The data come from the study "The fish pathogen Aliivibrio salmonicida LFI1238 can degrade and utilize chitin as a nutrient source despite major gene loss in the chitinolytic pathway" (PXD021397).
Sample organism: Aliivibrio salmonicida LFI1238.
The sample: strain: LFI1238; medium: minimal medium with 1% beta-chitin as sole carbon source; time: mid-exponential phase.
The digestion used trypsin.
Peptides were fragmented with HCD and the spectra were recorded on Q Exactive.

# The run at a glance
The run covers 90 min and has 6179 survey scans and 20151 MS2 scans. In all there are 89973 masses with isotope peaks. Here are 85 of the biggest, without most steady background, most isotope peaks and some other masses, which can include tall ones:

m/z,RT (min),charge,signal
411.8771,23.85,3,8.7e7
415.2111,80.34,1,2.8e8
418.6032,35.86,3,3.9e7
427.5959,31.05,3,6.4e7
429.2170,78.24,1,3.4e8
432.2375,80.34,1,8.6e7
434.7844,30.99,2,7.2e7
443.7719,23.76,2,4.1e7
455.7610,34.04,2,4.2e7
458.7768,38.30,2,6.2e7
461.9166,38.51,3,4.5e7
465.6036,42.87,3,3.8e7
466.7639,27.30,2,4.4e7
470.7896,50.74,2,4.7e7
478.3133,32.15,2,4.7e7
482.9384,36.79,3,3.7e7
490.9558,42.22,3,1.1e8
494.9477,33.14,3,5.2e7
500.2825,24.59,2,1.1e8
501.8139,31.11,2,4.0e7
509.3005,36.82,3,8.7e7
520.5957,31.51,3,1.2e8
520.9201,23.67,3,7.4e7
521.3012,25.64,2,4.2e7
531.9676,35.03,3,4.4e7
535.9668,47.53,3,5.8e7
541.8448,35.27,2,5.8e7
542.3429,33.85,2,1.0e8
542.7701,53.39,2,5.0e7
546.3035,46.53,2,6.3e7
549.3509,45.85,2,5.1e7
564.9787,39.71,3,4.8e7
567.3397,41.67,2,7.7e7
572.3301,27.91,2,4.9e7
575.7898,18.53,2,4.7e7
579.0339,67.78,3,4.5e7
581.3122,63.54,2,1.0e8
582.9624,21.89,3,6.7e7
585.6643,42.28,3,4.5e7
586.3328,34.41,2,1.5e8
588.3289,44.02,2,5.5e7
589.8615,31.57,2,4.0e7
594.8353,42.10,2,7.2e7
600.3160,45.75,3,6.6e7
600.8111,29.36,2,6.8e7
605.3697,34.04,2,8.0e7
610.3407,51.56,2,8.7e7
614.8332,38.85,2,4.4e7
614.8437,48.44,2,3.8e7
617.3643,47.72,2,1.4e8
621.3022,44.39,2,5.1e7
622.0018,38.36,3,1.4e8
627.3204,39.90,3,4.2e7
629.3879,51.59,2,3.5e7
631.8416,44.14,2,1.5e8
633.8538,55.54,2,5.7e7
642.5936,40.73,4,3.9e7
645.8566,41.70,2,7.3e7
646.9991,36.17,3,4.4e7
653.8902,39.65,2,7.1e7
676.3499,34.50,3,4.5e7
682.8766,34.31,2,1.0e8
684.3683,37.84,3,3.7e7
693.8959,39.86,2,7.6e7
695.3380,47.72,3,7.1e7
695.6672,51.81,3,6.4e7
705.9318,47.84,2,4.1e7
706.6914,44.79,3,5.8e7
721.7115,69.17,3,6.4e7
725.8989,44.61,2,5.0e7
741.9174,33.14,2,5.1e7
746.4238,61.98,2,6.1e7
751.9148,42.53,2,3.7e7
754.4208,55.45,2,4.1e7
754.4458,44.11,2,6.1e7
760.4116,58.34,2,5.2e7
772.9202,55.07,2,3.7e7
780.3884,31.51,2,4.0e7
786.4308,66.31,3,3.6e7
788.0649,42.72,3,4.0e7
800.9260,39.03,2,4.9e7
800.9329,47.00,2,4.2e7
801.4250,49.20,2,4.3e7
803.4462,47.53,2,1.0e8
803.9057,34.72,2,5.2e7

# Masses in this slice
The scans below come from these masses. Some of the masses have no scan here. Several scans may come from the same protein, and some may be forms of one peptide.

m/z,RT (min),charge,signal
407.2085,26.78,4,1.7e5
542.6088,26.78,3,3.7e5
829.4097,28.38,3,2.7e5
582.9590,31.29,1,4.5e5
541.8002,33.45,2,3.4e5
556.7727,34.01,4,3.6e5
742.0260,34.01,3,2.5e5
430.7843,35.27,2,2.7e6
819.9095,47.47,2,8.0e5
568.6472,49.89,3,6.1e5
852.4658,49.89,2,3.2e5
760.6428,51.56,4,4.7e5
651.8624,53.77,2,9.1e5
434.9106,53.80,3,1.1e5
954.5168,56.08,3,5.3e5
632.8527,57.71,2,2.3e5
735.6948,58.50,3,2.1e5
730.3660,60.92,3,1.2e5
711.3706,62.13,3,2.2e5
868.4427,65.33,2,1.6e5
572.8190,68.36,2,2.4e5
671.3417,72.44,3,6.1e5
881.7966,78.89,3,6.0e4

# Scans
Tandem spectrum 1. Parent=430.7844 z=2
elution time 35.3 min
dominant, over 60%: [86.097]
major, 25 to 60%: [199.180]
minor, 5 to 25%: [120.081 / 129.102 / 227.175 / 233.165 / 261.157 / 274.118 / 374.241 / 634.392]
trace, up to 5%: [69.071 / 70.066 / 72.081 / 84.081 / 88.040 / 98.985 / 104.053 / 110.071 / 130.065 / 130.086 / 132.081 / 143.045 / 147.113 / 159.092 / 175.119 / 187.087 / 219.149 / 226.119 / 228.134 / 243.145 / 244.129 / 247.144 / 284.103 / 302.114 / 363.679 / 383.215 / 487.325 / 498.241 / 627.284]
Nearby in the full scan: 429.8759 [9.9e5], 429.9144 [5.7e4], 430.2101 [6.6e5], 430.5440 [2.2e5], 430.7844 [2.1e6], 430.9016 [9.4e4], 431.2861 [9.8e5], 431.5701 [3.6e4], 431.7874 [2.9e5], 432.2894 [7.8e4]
Marked peaks:
ion	m/z
y1	147.113
y2	261.157
y5	634.392
b2	227.175
b3	374.241
b4	487.325
y1-H2O	129.102
y1-NH3	130.086
y2-H2O	243.145
y2-NH3	244.129
a2	199.180
internal IN	228.134
imm. K-NH3	84.081
imm. L/I	86.097
imm. F	120.081
Top candidate: IIFLINK (high)
From: DNA-binding protein, putative plasmid partition protein (VSAL_p320_08, B6ET51)

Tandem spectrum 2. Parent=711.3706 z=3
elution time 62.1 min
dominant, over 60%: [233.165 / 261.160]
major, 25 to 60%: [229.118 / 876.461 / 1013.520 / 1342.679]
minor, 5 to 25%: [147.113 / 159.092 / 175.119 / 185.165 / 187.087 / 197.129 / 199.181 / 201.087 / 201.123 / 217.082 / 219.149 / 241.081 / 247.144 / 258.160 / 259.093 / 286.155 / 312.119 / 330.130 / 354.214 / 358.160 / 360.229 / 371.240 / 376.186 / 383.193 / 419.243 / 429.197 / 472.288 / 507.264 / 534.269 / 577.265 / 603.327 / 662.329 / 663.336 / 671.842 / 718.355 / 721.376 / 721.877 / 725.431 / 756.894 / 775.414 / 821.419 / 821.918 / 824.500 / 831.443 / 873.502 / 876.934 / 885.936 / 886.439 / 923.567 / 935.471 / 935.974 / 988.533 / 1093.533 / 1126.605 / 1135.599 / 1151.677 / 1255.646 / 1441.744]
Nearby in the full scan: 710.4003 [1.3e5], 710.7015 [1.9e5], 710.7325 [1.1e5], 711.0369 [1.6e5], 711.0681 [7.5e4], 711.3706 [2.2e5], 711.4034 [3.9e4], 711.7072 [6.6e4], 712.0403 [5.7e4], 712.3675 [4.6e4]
Marked peaks:
ion	m/z
y1	175.119
y3	419.243
y4	534.269
y5	662.329
y6	775.414
y7	876.461
y8	1013.520
y8²⁺	507.264
y9	1126.605
y10	1255.646
y11	1342.679
y11²⁺	671.842
y12	1441.744
y12²⁺	721.376
y13²⁺	756.894
y14²⁺	821.419
y15²⁺	885.936
y16²⁺	935.471
b2	261.160
b3	360.229
y11-NH3²⁺	663.336
y15-H2O²⁺	876.934
a2	233.165
internal EA	201.087
internal VE-CO	201.123
internal SE	217.082
internal FV-CO	219.149
internal VE	229.118
internal EE-H2O	241.081
internal FV	247.144
internal EE	259.093
internal EEA-H2O	312.119
internal EEA	330.130
internal VEE	358.160
internal FVE	376.186
internal VEEA	429.197
y12²⁺ 13C	721.877
y14²⁺ 13C	821.918
y15²⁺ 13C	886.439
y16²⁺ 13C	935.974
Top candidate: IFVEEAVSELHTLQDMLR with an M+2 precursor (high)
From: Ribosomal protein uL3 glutamine methyltransferase (prmB, B6EII2)

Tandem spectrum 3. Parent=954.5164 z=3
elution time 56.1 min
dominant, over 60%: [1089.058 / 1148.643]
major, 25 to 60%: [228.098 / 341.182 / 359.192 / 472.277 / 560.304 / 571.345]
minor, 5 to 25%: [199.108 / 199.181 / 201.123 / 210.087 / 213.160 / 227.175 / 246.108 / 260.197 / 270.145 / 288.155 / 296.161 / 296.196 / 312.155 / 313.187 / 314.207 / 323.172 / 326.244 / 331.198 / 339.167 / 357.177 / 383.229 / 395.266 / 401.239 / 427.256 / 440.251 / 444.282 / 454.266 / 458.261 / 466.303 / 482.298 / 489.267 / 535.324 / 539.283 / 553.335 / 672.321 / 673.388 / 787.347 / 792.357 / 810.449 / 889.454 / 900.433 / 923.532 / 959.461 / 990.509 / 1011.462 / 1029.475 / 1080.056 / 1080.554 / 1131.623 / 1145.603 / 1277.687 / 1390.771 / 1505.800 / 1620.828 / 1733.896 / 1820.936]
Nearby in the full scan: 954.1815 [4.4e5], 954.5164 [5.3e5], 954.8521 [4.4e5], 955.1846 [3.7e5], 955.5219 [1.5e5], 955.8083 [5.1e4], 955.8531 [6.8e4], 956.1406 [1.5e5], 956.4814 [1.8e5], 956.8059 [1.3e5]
Marked peaks:
ion	m/z
y2	260.197
y4	489.267
y5	560.304
y6	673.388
y7	810.449
y8	923.532
y10	1148.643
y11	1277.687
y12	1390.771
y13	1505.800
y14	1620.828
y15	1733.896
y16	1820.936
y20²⁺	1089.058
y21²⁺	1145.603
b3	246.108
b4	359.192
b5	472.277
b6	571.345
y10-NH3	1131.623
y20-H2O²⁺	1080.056
y20-NH3²⁺	1080.554
b3-H2O	228.098
b4-H2O	341.182
b5-H2O	454.266
b6-H2O	553.335
a4	331.198
a5	444.282
internal PT	199.108
internal LI-CO	199.181
internal SL	201.123
internal IV	213.160
internal LI	227.175
internal SSL-H2O	270.145
internal SSL	288.155
internal SLI-H2O	296.196
internal SLI	314.207
internal LIV	326.244
internal PTGT	357.177
internal SSLI	401.239
Top candidate: ASSLIVLPTGTSLDDLEPQLHLANDLK with an M+1 precursor (high)
From: DNA-binding protein, putative plasmid partition protein (VSAL_p320_08, B6ET51)

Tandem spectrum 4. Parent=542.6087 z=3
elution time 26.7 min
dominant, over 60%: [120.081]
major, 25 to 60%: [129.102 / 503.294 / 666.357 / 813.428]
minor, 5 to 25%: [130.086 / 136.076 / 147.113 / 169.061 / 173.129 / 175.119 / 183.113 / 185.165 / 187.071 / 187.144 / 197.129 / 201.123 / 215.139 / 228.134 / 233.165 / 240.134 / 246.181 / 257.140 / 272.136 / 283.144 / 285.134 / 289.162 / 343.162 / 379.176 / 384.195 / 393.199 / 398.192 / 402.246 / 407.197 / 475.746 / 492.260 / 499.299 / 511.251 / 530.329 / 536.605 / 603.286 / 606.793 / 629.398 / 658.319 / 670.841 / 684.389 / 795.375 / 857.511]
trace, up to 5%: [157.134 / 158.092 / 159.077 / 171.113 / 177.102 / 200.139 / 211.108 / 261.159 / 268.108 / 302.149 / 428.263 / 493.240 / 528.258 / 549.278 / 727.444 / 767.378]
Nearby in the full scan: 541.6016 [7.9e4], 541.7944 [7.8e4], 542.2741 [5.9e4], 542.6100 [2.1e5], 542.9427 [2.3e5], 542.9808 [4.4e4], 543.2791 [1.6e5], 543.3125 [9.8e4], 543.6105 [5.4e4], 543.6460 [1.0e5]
Marked peaks:
ion	m/z
y1	175.119
y2	289.162
y3	402.246
y4	503.294
y5	666.357
y6	813.428
y7²⁺	475.746
y8²⁺	549.278
y9²⁺	606.793
y10²⁺	670.841
b2	187.071
b7²⁺	407.197
y1-NH3	158.092
y2-NH3	272.136
b2-H2O	169.061
b5-H2O	511.251
b6-H2O	658.319
b7-H2O	795.375
b7-H2O²⁺	398.192
a2	159.077
parent-H2O³⁺	536.605
internal TL-CO	187.144
internal TL-H2O	197.129
internal LN-CO	200.139
internal TL	215.139
internal LN	228.134
internal FH-CO	257.140
internal FH	285.134
internal KDFH	528.258
imm. F	120.081
imm. Y	136.076
Top candidate: EGVKDFHFYTLNR (high)
From: Methylenetetrahydrofolate reductase (metF, B6EMP2)

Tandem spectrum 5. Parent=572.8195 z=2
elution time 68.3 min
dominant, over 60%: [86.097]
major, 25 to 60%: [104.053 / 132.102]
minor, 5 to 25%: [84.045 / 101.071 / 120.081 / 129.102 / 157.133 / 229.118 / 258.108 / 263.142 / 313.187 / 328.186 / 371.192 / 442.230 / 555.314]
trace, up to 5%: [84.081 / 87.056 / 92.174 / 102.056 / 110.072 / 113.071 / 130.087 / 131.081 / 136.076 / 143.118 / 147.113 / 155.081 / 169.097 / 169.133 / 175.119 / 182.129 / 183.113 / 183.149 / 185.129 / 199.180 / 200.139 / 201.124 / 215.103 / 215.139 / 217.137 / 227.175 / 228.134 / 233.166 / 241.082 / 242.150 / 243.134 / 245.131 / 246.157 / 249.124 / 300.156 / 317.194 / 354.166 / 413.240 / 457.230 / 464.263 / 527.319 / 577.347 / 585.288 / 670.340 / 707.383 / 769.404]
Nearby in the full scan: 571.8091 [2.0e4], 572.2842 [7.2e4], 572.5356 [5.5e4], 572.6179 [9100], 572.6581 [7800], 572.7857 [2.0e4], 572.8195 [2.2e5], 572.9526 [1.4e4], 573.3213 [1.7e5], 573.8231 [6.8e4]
Marked peaks:
ion	m/z
y1	132.102
y2	263.142
b2	185.129
b3	313.187
b4	442.230
b5	555.314
b7	769.404
y2-H2O	245.131
a2	157.133
a5	527.319
internal DL-CO	201.124
internal VD	215.103
internal EI-CO	215.139
internal DL	229.118
internal IQ	242.150
internal EI	243.134
internal QE	258.108
internal IVD	328.186
internal IQE	371.192
internal EIVD	457.230
imm. E-H2O	84.045
imm. L/I	86.097
imm. Q	101.071
imm. E	102.056
imm. M	104.053
Top candidate: AIQEIVDLMI (high)
From: DNA-binding protein, putative plasmid partition protein (VSAL_p320_08, B6ET51)

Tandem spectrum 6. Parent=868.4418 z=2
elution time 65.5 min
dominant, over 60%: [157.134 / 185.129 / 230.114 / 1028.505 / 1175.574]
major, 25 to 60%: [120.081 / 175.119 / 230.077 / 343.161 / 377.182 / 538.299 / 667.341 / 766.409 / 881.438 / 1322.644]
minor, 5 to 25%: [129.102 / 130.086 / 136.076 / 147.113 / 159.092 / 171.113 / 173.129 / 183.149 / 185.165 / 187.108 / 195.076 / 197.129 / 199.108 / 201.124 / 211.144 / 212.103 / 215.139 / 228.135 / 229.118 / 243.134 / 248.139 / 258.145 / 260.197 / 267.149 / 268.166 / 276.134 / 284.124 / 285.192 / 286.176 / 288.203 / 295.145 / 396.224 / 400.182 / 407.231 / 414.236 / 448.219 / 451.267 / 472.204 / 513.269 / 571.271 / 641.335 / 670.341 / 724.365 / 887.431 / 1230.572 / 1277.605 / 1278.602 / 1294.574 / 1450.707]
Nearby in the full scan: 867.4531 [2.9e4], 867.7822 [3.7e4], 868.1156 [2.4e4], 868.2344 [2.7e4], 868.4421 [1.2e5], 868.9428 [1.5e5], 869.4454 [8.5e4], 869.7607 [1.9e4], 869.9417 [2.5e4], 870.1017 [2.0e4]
Marked peaks:
ion	m/z
y1	175.119
y2	288.203
y3	451.267
y4	538.299
y5	667.341
y6	766.409
y7	881.438
y8	1028.505
y9	1175.574
y10	1322.644
y11	1450.707
b2	185.129
b3	286.176
b4	414.236
b3-H2O	268.166
b4-H2O	396.224
a2	157.134
internal IT-H2O	197.129
internal VE-CO	201.124
internal TQ-H2O	212.103
internal IT	215.139
internal VE	229.118
internal TQ	230.114
internal QF-CO	248.139
internal FF-CO	267.149
internal QF	276.134
internal FF	295.145
internal TQF	377.182
imm. F	120.081
imm. Y	136.076
Top candidate: AITQFFFDVESYLR (high)
From: Methylenetetrahydrofolate reductase (metF, B6EMP2)

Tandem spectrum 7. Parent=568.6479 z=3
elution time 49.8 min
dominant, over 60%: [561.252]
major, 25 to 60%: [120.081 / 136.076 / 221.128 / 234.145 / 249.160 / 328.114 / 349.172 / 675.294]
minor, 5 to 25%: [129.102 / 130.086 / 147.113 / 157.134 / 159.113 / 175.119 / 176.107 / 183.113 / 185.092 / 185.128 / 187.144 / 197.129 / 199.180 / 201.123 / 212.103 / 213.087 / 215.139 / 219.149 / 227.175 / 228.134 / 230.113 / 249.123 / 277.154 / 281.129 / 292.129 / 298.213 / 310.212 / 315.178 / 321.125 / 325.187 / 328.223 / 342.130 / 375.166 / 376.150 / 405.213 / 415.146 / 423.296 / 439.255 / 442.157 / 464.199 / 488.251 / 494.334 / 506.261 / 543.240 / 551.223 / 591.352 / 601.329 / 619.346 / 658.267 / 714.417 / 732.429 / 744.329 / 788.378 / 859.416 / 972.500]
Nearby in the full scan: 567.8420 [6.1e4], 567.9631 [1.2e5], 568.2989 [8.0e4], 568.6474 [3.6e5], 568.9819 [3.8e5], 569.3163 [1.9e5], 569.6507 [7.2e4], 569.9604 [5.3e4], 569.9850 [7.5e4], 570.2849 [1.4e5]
Marked peaks:
ion	m/z
y1	147.113
y2	234.145
y3	349.172
y4	464.199
y5	561.252
y5²⁺	281.129
y6	675.294
y7	788.378
y8	859.416
y9	972.500
b2	277.154
b3	405.213
b4	506.261
b5	619.346
b6	732.429
y1-H2O	129.102
y1-NH3	130.086
y5-H2O	543.240
y6-NH3	658.267
b4-H2O	488.251
b5-H2O	601.329
b6-H2O	714.417
a2	249.160
a5	591.352
internal LA-CO	157.134
internal PD-CO	185.092
internal LA	185.128
internal TI-CO	187.144
internal TI-H2O	197.129
internal IL-CO	199.180
internal NP	212.103
internal PD	213.087
internal TI	215.139
internal IL	227.175
internal LN	228.134
internal QT	230.113
internal YQ	292.129
internal LLA	298.213
internal TIL-H2O	310.212
internal LNP	325.187
internal PDD	328.114
internal TIL	328.223
internal PDDS	415.146
internal NPDD	442.157
imm. Y	136.076
Top candidate: LYQTILLALNPDDSK (high)
From: Universal stress protein (VSAL_I2982, B6EGV0)

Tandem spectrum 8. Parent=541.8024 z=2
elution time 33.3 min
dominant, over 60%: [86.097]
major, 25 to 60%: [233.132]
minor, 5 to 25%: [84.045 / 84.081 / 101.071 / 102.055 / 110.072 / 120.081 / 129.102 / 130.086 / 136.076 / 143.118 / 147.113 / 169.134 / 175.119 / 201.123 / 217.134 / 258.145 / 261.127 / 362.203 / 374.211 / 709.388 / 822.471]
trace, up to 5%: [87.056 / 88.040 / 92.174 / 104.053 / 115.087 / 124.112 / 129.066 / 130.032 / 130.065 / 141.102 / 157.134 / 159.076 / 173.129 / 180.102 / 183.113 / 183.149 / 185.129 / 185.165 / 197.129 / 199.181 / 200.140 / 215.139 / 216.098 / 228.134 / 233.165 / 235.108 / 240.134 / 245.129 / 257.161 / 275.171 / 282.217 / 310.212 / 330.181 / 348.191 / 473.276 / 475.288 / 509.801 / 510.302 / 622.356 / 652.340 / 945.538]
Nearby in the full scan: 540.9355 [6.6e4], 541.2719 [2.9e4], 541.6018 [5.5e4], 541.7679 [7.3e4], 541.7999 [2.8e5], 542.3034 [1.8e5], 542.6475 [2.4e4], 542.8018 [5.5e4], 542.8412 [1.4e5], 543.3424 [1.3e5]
Marked peaks:
ion	m/z
y1	147.113
y2	275.171
y3	362.203
y4	475.288
y5	622.356
y6	709.388
y7	822.471
b2	261.127
b3	374.211
y1-H2O	129.102
y1-NH3	130.086
y2-H2O	257.161
y2-NH3	258.145
b2-CH4SO	197.129
b3-CH4SO	310.212
a2	233.132
parent-CH4SO²⁺	509.801
internal IS-CO	173.129
internal IS-H2O	183.113
internal IS	201.123
internal SQ	216.098
internal SF	235.108
internal ISF-H2O	330.181
internal ISF	348.191
imm. Q-NH3	84.045
imm. K-NH3	84.081
imm. L/I	86.097
imm. Q	101.071
imm. M	104.053
imm. F	120.081
Top candidate: M[+15.9949]IISFLSQK (high)
From: DNA-binding protein, putative plasmid partition protein (VSAL_p320_08, B6ET51)

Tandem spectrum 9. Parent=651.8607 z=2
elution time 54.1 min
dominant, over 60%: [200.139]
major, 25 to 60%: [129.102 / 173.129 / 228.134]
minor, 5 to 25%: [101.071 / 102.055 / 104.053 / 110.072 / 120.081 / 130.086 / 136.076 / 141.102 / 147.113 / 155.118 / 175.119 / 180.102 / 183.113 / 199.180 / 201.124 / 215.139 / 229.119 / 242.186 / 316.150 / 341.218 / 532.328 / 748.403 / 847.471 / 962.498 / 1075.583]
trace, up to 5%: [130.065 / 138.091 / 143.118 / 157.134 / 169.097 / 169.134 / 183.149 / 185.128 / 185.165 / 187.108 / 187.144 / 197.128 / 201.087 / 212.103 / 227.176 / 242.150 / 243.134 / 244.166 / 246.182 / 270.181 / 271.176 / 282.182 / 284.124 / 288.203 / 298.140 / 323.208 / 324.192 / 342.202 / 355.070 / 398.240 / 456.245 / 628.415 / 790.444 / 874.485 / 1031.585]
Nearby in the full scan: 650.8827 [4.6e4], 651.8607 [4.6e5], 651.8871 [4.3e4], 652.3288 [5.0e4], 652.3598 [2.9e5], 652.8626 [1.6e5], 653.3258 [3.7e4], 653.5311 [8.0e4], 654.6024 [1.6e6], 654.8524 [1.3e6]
Marked peaks:
ion	m/z
y1	175.119
y2	288.203
y4	532.328
y6	748.403
y7	847.471
y8	962.498
y9	1075.583
b2	228.134
b3	341.218
b4	456.245
y2-NH3	271.176
b3-H2O	323.208
b3-NH3	324.192
a2	200.139
internal VS-H2O	169.097
internal VS	187.108
internal LL-CO	199.180
internal LD-CO	201.124
internal EL-CO	215.139
internal LL	227.176
internal LD	229.119
internal EL	243.134
internal VSE-H2O	298.140
internal VSE	316.150
internal LLD	342.202
imm. E	102.055
imm. M	104.053
Top candidate: NLLDVSELMIR (high)
From: L-aspartate oxidase (nadB, B6EKN6)

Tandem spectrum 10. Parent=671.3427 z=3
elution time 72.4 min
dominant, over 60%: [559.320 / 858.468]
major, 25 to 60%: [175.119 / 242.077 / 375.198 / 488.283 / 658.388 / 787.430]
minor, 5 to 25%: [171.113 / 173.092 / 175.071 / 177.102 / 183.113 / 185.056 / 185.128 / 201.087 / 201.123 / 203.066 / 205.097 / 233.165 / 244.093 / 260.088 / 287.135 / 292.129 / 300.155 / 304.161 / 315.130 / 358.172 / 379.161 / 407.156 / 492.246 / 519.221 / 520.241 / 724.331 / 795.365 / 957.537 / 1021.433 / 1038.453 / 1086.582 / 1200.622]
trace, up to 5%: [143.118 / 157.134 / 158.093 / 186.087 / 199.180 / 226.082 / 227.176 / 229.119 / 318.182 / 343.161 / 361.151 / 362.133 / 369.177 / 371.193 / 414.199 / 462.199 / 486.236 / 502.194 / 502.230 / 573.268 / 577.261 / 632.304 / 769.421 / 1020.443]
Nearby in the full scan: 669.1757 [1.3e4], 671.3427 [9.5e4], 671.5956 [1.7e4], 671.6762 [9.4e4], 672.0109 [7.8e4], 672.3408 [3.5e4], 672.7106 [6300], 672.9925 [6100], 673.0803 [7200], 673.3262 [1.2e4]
Marked peaks: nothing assigned
Top candidate: none found

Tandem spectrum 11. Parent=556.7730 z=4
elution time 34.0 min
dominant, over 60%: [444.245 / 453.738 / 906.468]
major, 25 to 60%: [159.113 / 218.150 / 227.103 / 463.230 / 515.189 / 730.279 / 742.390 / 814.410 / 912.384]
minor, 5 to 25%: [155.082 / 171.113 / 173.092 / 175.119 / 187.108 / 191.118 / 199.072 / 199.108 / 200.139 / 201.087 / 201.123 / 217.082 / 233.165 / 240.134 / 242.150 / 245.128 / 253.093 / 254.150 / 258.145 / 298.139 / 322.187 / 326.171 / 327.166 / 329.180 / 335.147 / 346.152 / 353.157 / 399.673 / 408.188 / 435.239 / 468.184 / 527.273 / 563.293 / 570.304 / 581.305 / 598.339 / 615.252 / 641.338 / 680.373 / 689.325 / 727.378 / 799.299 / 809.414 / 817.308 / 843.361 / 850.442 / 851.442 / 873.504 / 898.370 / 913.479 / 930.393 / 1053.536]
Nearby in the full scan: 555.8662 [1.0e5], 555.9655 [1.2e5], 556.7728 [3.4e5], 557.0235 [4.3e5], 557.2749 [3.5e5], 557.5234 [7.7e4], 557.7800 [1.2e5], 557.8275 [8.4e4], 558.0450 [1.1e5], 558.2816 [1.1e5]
Marked peaks:
ion	m/z
y2	218.150
y4	444.245
y5	581.305
y6	680.373
y7	809.414
y8	906.468
y8²⁺	453.738
y9	1053.536
y9²⁺	527.273
b3	353.157
b4	468.184
b5	615.252
b6	730.279
b7	843.361
b8	930.393
y2-H2O	200.139
y2-NH3	201.123
y3-H2O	329.180
y5-H2O	563.293
b2-NH3	199.072
b3-H2O	335.147
b8-H2O	912.384
internal SV-CO	159.113
internal VA	171.113
internal EA-CO	173.092
internal SV	187.108
internal PE-CO	199.108
internal EA	201.087
internal PE	227.103
internal SVA-H2O	240.134
internal VAA	242.150
internal FP	245.128
internal HD	253.093
internal SVA	258.145
internal PEA	298.139
internal PEV	326.171
internal PEVH	463.230
internal HDFD	515.189
internal PEVHPE	689.325
Top candidate: SQHDFDISVAAFPEVHPEAK (high)
From: Methylenetetrahydrofolate reductase (metF, B6EMP2)

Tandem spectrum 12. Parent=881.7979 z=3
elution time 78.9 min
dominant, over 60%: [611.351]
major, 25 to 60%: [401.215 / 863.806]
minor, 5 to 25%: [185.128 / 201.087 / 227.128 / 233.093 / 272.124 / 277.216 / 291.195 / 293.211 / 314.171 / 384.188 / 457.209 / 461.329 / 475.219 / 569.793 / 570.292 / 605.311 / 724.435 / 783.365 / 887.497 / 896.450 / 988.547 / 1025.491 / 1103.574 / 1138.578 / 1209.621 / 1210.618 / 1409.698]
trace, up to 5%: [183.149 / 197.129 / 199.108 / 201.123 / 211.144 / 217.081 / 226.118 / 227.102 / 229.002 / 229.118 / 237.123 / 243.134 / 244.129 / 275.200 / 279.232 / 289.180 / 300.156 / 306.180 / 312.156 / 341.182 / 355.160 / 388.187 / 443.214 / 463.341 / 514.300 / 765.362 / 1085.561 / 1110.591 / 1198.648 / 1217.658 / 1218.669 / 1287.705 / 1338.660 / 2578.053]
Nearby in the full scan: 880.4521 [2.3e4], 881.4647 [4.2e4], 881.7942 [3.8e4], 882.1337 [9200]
Marked peaks:
ion	m/z
y3	401.215
y4	514.300
y5	611.351
y5²⁺	306.180
y6	724.435
y7	887.497
y8	988.547
y9	1103.574
y11	1287.705
y3-NH3	384.188
y9-H2O	1085.561
y10-H2O	1198.648
b6-NH3	783.365
b7-NH3	896.450
b8-NH3	1025.491
b9-NH3	1138.578
b9-NH3²⁺	569.793
b10-NH3	1209.621
b10-NH3²⁺	605.311
b11-NH3	1338.660
b12-NH3	1409.698
internal IP-CO	183.149
internal LA	185.128
internal PE-CO	199.108
internal AE	201.087
internal LD-CO	201.123
internal IP	211.144
internal DT	217.081
internal PE	227.102
internal LD	229.118
internal IE	243.134
internal DK	244.129
internal AEA	272.124
internal ALD	300.156
internal ELA	314.171
internal ELAE	443.214
b9-NH3²⁺ 13C	570.292
b10-NH3 13C	1210.618
Top candidate: QWEDKIIELAEALDTYIPLPER with an M+1 precursor (fairly high)
From: Elongation factor Tu (tuf, B6ENS0)

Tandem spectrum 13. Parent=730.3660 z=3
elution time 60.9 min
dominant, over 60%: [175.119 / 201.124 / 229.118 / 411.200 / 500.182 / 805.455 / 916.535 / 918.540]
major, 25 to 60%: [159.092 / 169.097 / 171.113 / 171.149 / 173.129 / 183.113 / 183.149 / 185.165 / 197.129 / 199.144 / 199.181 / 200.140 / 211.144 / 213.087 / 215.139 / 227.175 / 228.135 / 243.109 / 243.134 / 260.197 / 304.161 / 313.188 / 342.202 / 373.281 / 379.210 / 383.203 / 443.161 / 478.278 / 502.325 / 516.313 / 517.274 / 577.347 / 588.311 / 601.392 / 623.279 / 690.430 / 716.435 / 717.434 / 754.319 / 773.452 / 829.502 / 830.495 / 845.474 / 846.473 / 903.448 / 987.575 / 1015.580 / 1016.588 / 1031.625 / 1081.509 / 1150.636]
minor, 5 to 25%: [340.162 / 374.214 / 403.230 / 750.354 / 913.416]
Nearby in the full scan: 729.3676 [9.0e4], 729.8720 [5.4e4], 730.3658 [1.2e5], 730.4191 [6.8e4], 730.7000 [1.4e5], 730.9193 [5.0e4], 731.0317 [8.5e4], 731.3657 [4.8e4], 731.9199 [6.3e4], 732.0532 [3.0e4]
Marked peaks:
ion	m/z
y2	260.197
y3	373.281
y4	502.325
y5	601.392
y7	829.502
y8	916.535
y9	987.575
y10	1150.636
Top candidate: GDIPAGGGAPDMYASDLVELLK (fairly high)
From: Methylenetetrahydrofolate reductase (metF, B6EMP2)
Likely co-fragmented peptide: LGGNSLLDLVVFGR, charge 2, m/z 730.42; its peaks: b2 171.113, y1 175.119, b3 228.135, y3 379.210, y4 478.278, y5 577.347, y6 690.430, y7 805.455, y8 918.540, y9 1031.625

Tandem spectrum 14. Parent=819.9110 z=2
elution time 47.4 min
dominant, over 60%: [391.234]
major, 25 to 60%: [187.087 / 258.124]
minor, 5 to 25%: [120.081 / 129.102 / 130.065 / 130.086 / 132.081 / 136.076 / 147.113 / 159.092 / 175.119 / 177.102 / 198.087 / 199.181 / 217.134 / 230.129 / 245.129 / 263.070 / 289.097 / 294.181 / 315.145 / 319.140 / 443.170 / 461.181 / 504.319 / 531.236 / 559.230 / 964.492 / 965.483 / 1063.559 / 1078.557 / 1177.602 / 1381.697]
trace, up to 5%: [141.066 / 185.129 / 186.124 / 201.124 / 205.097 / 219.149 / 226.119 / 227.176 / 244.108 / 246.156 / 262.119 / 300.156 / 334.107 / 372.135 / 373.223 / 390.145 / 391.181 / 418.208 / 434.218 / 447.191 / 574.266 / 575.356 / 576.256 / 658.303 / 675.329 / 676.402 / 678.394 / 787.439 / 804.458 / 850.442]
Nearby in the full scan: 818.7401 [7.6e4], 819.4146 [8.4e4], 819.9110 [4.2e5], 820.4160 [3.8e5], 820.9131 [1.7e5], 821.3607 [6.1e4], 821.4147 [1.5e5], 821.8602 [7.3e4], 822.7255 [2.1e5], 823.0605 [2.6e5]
Marked peaks:
ion	m/z
y1	147.113
y2	294.181
y3	391.234
y4	504.319
y5	575.356
y6	676.402
y7	804.458
y8	964.492
y9	1063.559
y10	1177.602
y12	1381.697
b2	258.124
b3	315.145
b5	576.256
b6	675.329
y1-H2O	129.102
y1-NH3	130.086
y3-H2O	373.223
y7-NH3	787.439
b5-NH3	559.230
b6-NH3	658.303
a2	230.129
internal GF-CO	177.102
internal AI	185.129
internal GF	205.097
internal PF-CO	217.134
internal WG	244.108
internal PF	245.129
internal FN	262.119
internal C[+57.0215]Q	289.097
internal GFN	319.140
internal C[+57.0215]QT-H2O	372.135
internal C[+57.0215]QT	390.145
internal GFNV	418.208
internal C[+57.0215]QTA	461.181
imm. F	120.081
imm. W	159.092
Top candidate: AWGFNVC[+57.0215]QTAIPFK (high)
From: DNA-binding protein, putative plasmid partition protein (VSAL_p320_08, B6ET51)

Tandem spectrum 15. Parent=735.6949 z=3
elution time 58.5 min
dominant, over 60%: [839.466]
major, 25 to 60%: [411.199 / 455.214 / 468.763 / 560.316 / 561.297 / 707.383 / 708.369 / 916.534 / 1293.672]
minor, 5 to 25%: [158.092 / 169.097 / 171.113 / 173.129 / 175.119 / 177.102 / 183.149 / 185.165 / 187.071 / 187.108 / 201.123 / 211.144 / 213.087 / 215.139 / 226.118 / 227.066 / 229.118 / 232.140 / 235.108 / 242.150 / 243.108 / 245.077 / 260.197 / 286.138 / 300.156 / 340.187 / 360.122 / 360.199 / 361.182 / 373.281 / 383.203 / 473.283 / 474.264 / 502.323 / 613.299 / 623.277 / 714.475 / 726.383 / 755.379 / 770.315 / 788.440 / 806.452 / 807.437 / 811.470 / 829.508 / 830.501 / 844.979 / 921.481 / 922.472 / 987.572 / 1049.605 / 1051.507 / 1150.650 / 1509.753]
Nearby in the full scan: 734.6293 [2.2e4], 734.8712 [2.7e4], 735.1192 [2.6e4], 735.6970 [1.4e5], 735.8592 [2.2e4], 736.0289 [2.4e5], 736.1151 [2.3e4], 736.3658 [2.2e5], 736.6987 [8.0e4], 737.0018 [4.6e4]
Against scan 13, this peptide measures about 15.99 Da heavier. Recurring here: scan 13's y2, y3, y4, y7, y8 and y9.
Marked peaks:
ion	m/z
y2	260.197
y3	373.281
y4	502.323
y6	714.475
y7	829.508
y8	916.534
y9	987.572
y13	1509.753
y13²⁺	755.379
b3	286.138
Top candidate: GDIPAGGGAPDM[+15.9949]YASDLVELLK (fairly high)
From: Methylenetetrahydrofolate reductase (metF, B6EMP2)

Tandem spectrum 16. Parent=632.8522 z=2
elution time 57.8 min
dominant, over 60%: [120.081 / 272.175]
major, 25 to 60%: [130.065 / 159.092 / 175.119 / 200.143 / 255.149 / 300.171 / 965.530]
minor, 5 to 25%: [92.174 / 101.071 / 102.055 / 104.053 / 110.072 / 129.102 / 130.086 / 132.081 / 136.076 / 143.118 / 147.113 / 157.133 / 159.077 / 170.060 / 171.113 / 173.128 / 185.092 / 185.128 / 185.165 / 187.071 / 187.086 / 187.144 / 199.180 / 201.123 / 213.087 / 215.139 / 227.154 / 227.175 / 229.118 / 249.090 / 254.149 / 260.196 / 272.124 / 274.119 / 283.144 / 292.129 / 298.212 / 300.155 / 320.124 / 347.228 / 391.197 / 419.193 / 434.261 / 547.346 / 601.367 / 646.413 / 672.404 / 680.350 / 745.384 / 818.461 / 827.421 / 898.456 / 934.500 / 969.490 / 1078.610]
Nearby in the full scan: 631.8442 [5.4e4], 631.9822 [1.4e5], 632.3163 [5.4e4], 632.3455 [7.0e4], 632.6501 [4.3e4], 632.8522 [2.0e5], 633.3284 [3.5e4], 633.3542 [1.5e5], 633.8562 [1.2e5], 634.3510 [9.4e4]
Marked peaks:
ion	m/z
y1	147.113
y2	260.196
y3	347.228
y4	434.261
y5	547.346
y6	646.413
y8	818.461
y9	965.530
y10	1078.610
b2	300.171
y1-H2O	129.102
y1-NH3	130.086
a2	272.175
internal IS-CO	173.128
internal IS	201.123
internal GDV	272.124
internal FGD	320.124
internal FGDV	419.193
imm. F	120.081
imm. W	159.092
Top candidate: WLFGDVISSLK (high)
From: Phosphate acyltransferase (plsX, B6EIZ7)

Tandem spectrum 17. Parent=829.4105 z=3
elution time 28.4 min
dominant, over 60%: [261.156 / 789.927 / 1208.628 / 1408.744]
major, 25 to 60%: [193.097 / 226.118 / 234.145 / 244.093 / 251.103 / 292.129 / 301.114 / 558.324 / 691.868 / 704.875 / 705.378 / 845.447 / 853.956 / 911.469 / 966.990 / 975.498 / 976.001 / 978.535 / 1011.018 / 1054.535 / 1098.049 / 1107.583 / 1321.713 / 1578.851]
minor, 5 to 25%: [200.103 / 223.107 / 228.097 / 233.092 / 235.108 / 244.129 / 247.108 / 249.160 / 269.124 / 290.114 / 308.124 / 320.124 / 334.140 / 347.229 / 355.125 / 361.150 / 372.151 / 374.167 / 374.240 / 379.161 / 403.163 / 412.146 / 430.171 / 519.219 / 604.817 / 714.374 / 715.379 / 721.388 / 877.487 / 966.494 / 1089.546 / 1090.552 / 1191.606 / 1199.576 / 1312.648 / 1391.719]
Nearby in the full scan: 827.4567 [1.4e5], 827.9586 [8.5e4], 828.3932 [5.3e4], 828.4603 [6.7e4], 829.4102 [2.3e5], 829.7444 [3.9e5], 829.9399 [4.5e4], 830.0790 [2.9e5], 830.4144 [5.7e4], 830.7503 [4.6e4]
Marked peaks:
ion	m/z
y2	261.156
y3	374.240
y5	558.324
y6	721.388
y7	877.487
y8	978.535
y9	1107.583
y10	1208.628
y10²⁺	604.817
y11	1321.713
y12	1408.744
y12²⁺	704.875
y14	1578.851
y14²⁺	789.927
y15²⁺	853.956
y16²⁺	911.469
y17²⁺	975.498
y18²⁺	1011.018
y19²⁺	1054.535
y20²⁺	1098.049
b3	292.129
b4	379.161
y2-NH3	244.129
y9-NH3	1090.552
y10-NH3	1191.606
y12-NH3	1391.719
y15-NH3²⁺	845.447
y17-H2O²⁺	966.494
y17-NH3²⁺	966.990
y20-NH3²⁺	1089.546
y22-NH3²⁺	1199.576
b4-H2O	361.150
b6-H2O	519.219
internal AQ	200.103
internal YS-CO	223.107
internal YS-H2O	233.092
internal QD	244.093
internal YS	251.103
internal GYS-H2O	290.114
internal DQG	301.114
internal GYS	308.124
internal QDQ	372.151
internal SSAQ	374.167
y12²⁺ 13C	705.378
y17²⁺ 13C	976.001
Top candidate: AGYSSAQDQGLSITETRYPSLNK (high)
From: DNA-binding protein, putative plasmid partition protein (VSAL_p320_08, B6ET51)

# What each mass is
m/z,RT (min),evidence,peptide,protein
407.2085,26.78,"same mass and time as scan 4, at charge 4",EGVKDFHFYTLNR,metF
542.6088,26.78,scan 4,EGVKDFHFYTLNR,metF
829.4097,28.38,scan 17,AGYSSAQDQGLSITETRYPSLNK,"DNA-binding protein, putative plasmid partition protein (B6ET51)"
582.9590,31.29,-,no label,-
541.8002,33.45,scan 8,M[+15.9949]IISFLSQK,"DNA-binding protein, putative plasmid partition protein (B6ET51)"
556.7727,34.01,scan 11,SQHDFDISVAAFPEVHPEAK,metF
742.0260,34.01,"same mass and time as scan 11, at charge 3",SQHDFDISVAAFPEVHPEAK,metF
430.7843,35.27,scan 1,IIFLINK,"DNA-binding protein, putative plasmid partition protein (B6ET51)"
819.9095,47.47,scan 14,AWGFNVC[+57.0215]QTAIPFK,"DNA-binding protein, putative plasmid partition protein (B6ET51)"
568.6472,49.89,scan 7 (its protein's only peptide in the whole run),LYQTILLALNPDDSK,Universal stress protein (B6EGV0) (rests on one peptide)
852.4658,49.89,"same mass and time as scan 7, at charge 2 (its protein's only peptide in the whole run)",LYQTILLALNPDDSK,Universal stress protein (B6EGV0) (rests on one peptide)
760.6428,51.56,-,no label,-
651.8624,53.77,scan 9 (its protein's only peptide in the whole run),NLLDVSELMIR,nadB (rests on one peptide)
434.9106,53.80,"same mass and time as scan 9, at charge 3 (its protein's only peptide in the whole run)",NLLDVSELMIR,nadB (rests on one peptide)
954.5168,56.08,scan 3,ASSLIVLPTGTSLDDLEPQLHLANDLK with an M+1 precursor,"DNA-binding protein, putative plasmid partition protein (B6ET51)"
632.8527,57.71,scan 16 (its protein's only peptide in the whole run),WLFGDVISSLK,plsX (rests on one peptide)
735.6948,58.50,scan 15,GDIPAGGGAPDM[+15.9949]YASDLVELLK,metF
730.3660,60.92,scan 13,GDIPAGGGAPDMYASDLVELLK,metF
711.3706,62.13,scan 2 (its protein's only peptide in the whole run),IFVEEAVSELHTLQDMLR with an M+2 precursor,prmB (rests on one peptide)
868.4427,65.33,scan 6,AITQFFFDVESYLR,metF
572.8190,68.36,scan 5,AIQEIVDLMI,"DNA-binding protein, putative plasmid partition protein (B6ET51)"
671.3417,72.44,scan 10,no label,-
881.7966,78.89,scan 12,QWEDKIIELAEALDTYIPLPER with an M+1 precursor,tuf

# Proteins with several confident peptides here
- Scans 1, 3, 5, 8, 14 and 17: 6 peptides of DNA-binding protein, putative plasmid partition protein (VSAL_p320_08, B6ET51). These scans cover residues 6-14, 104-130, 139-145, 161-197 and 202-211 of its 211 residues.
- Scans 4, 6, 11, 13 and 15: 4 peptides of Methylenetetrahydrofolate reductase (metF, B6EMP2). These scans cover residues 119-160, 180-193 and 267-279 of its 298 residues.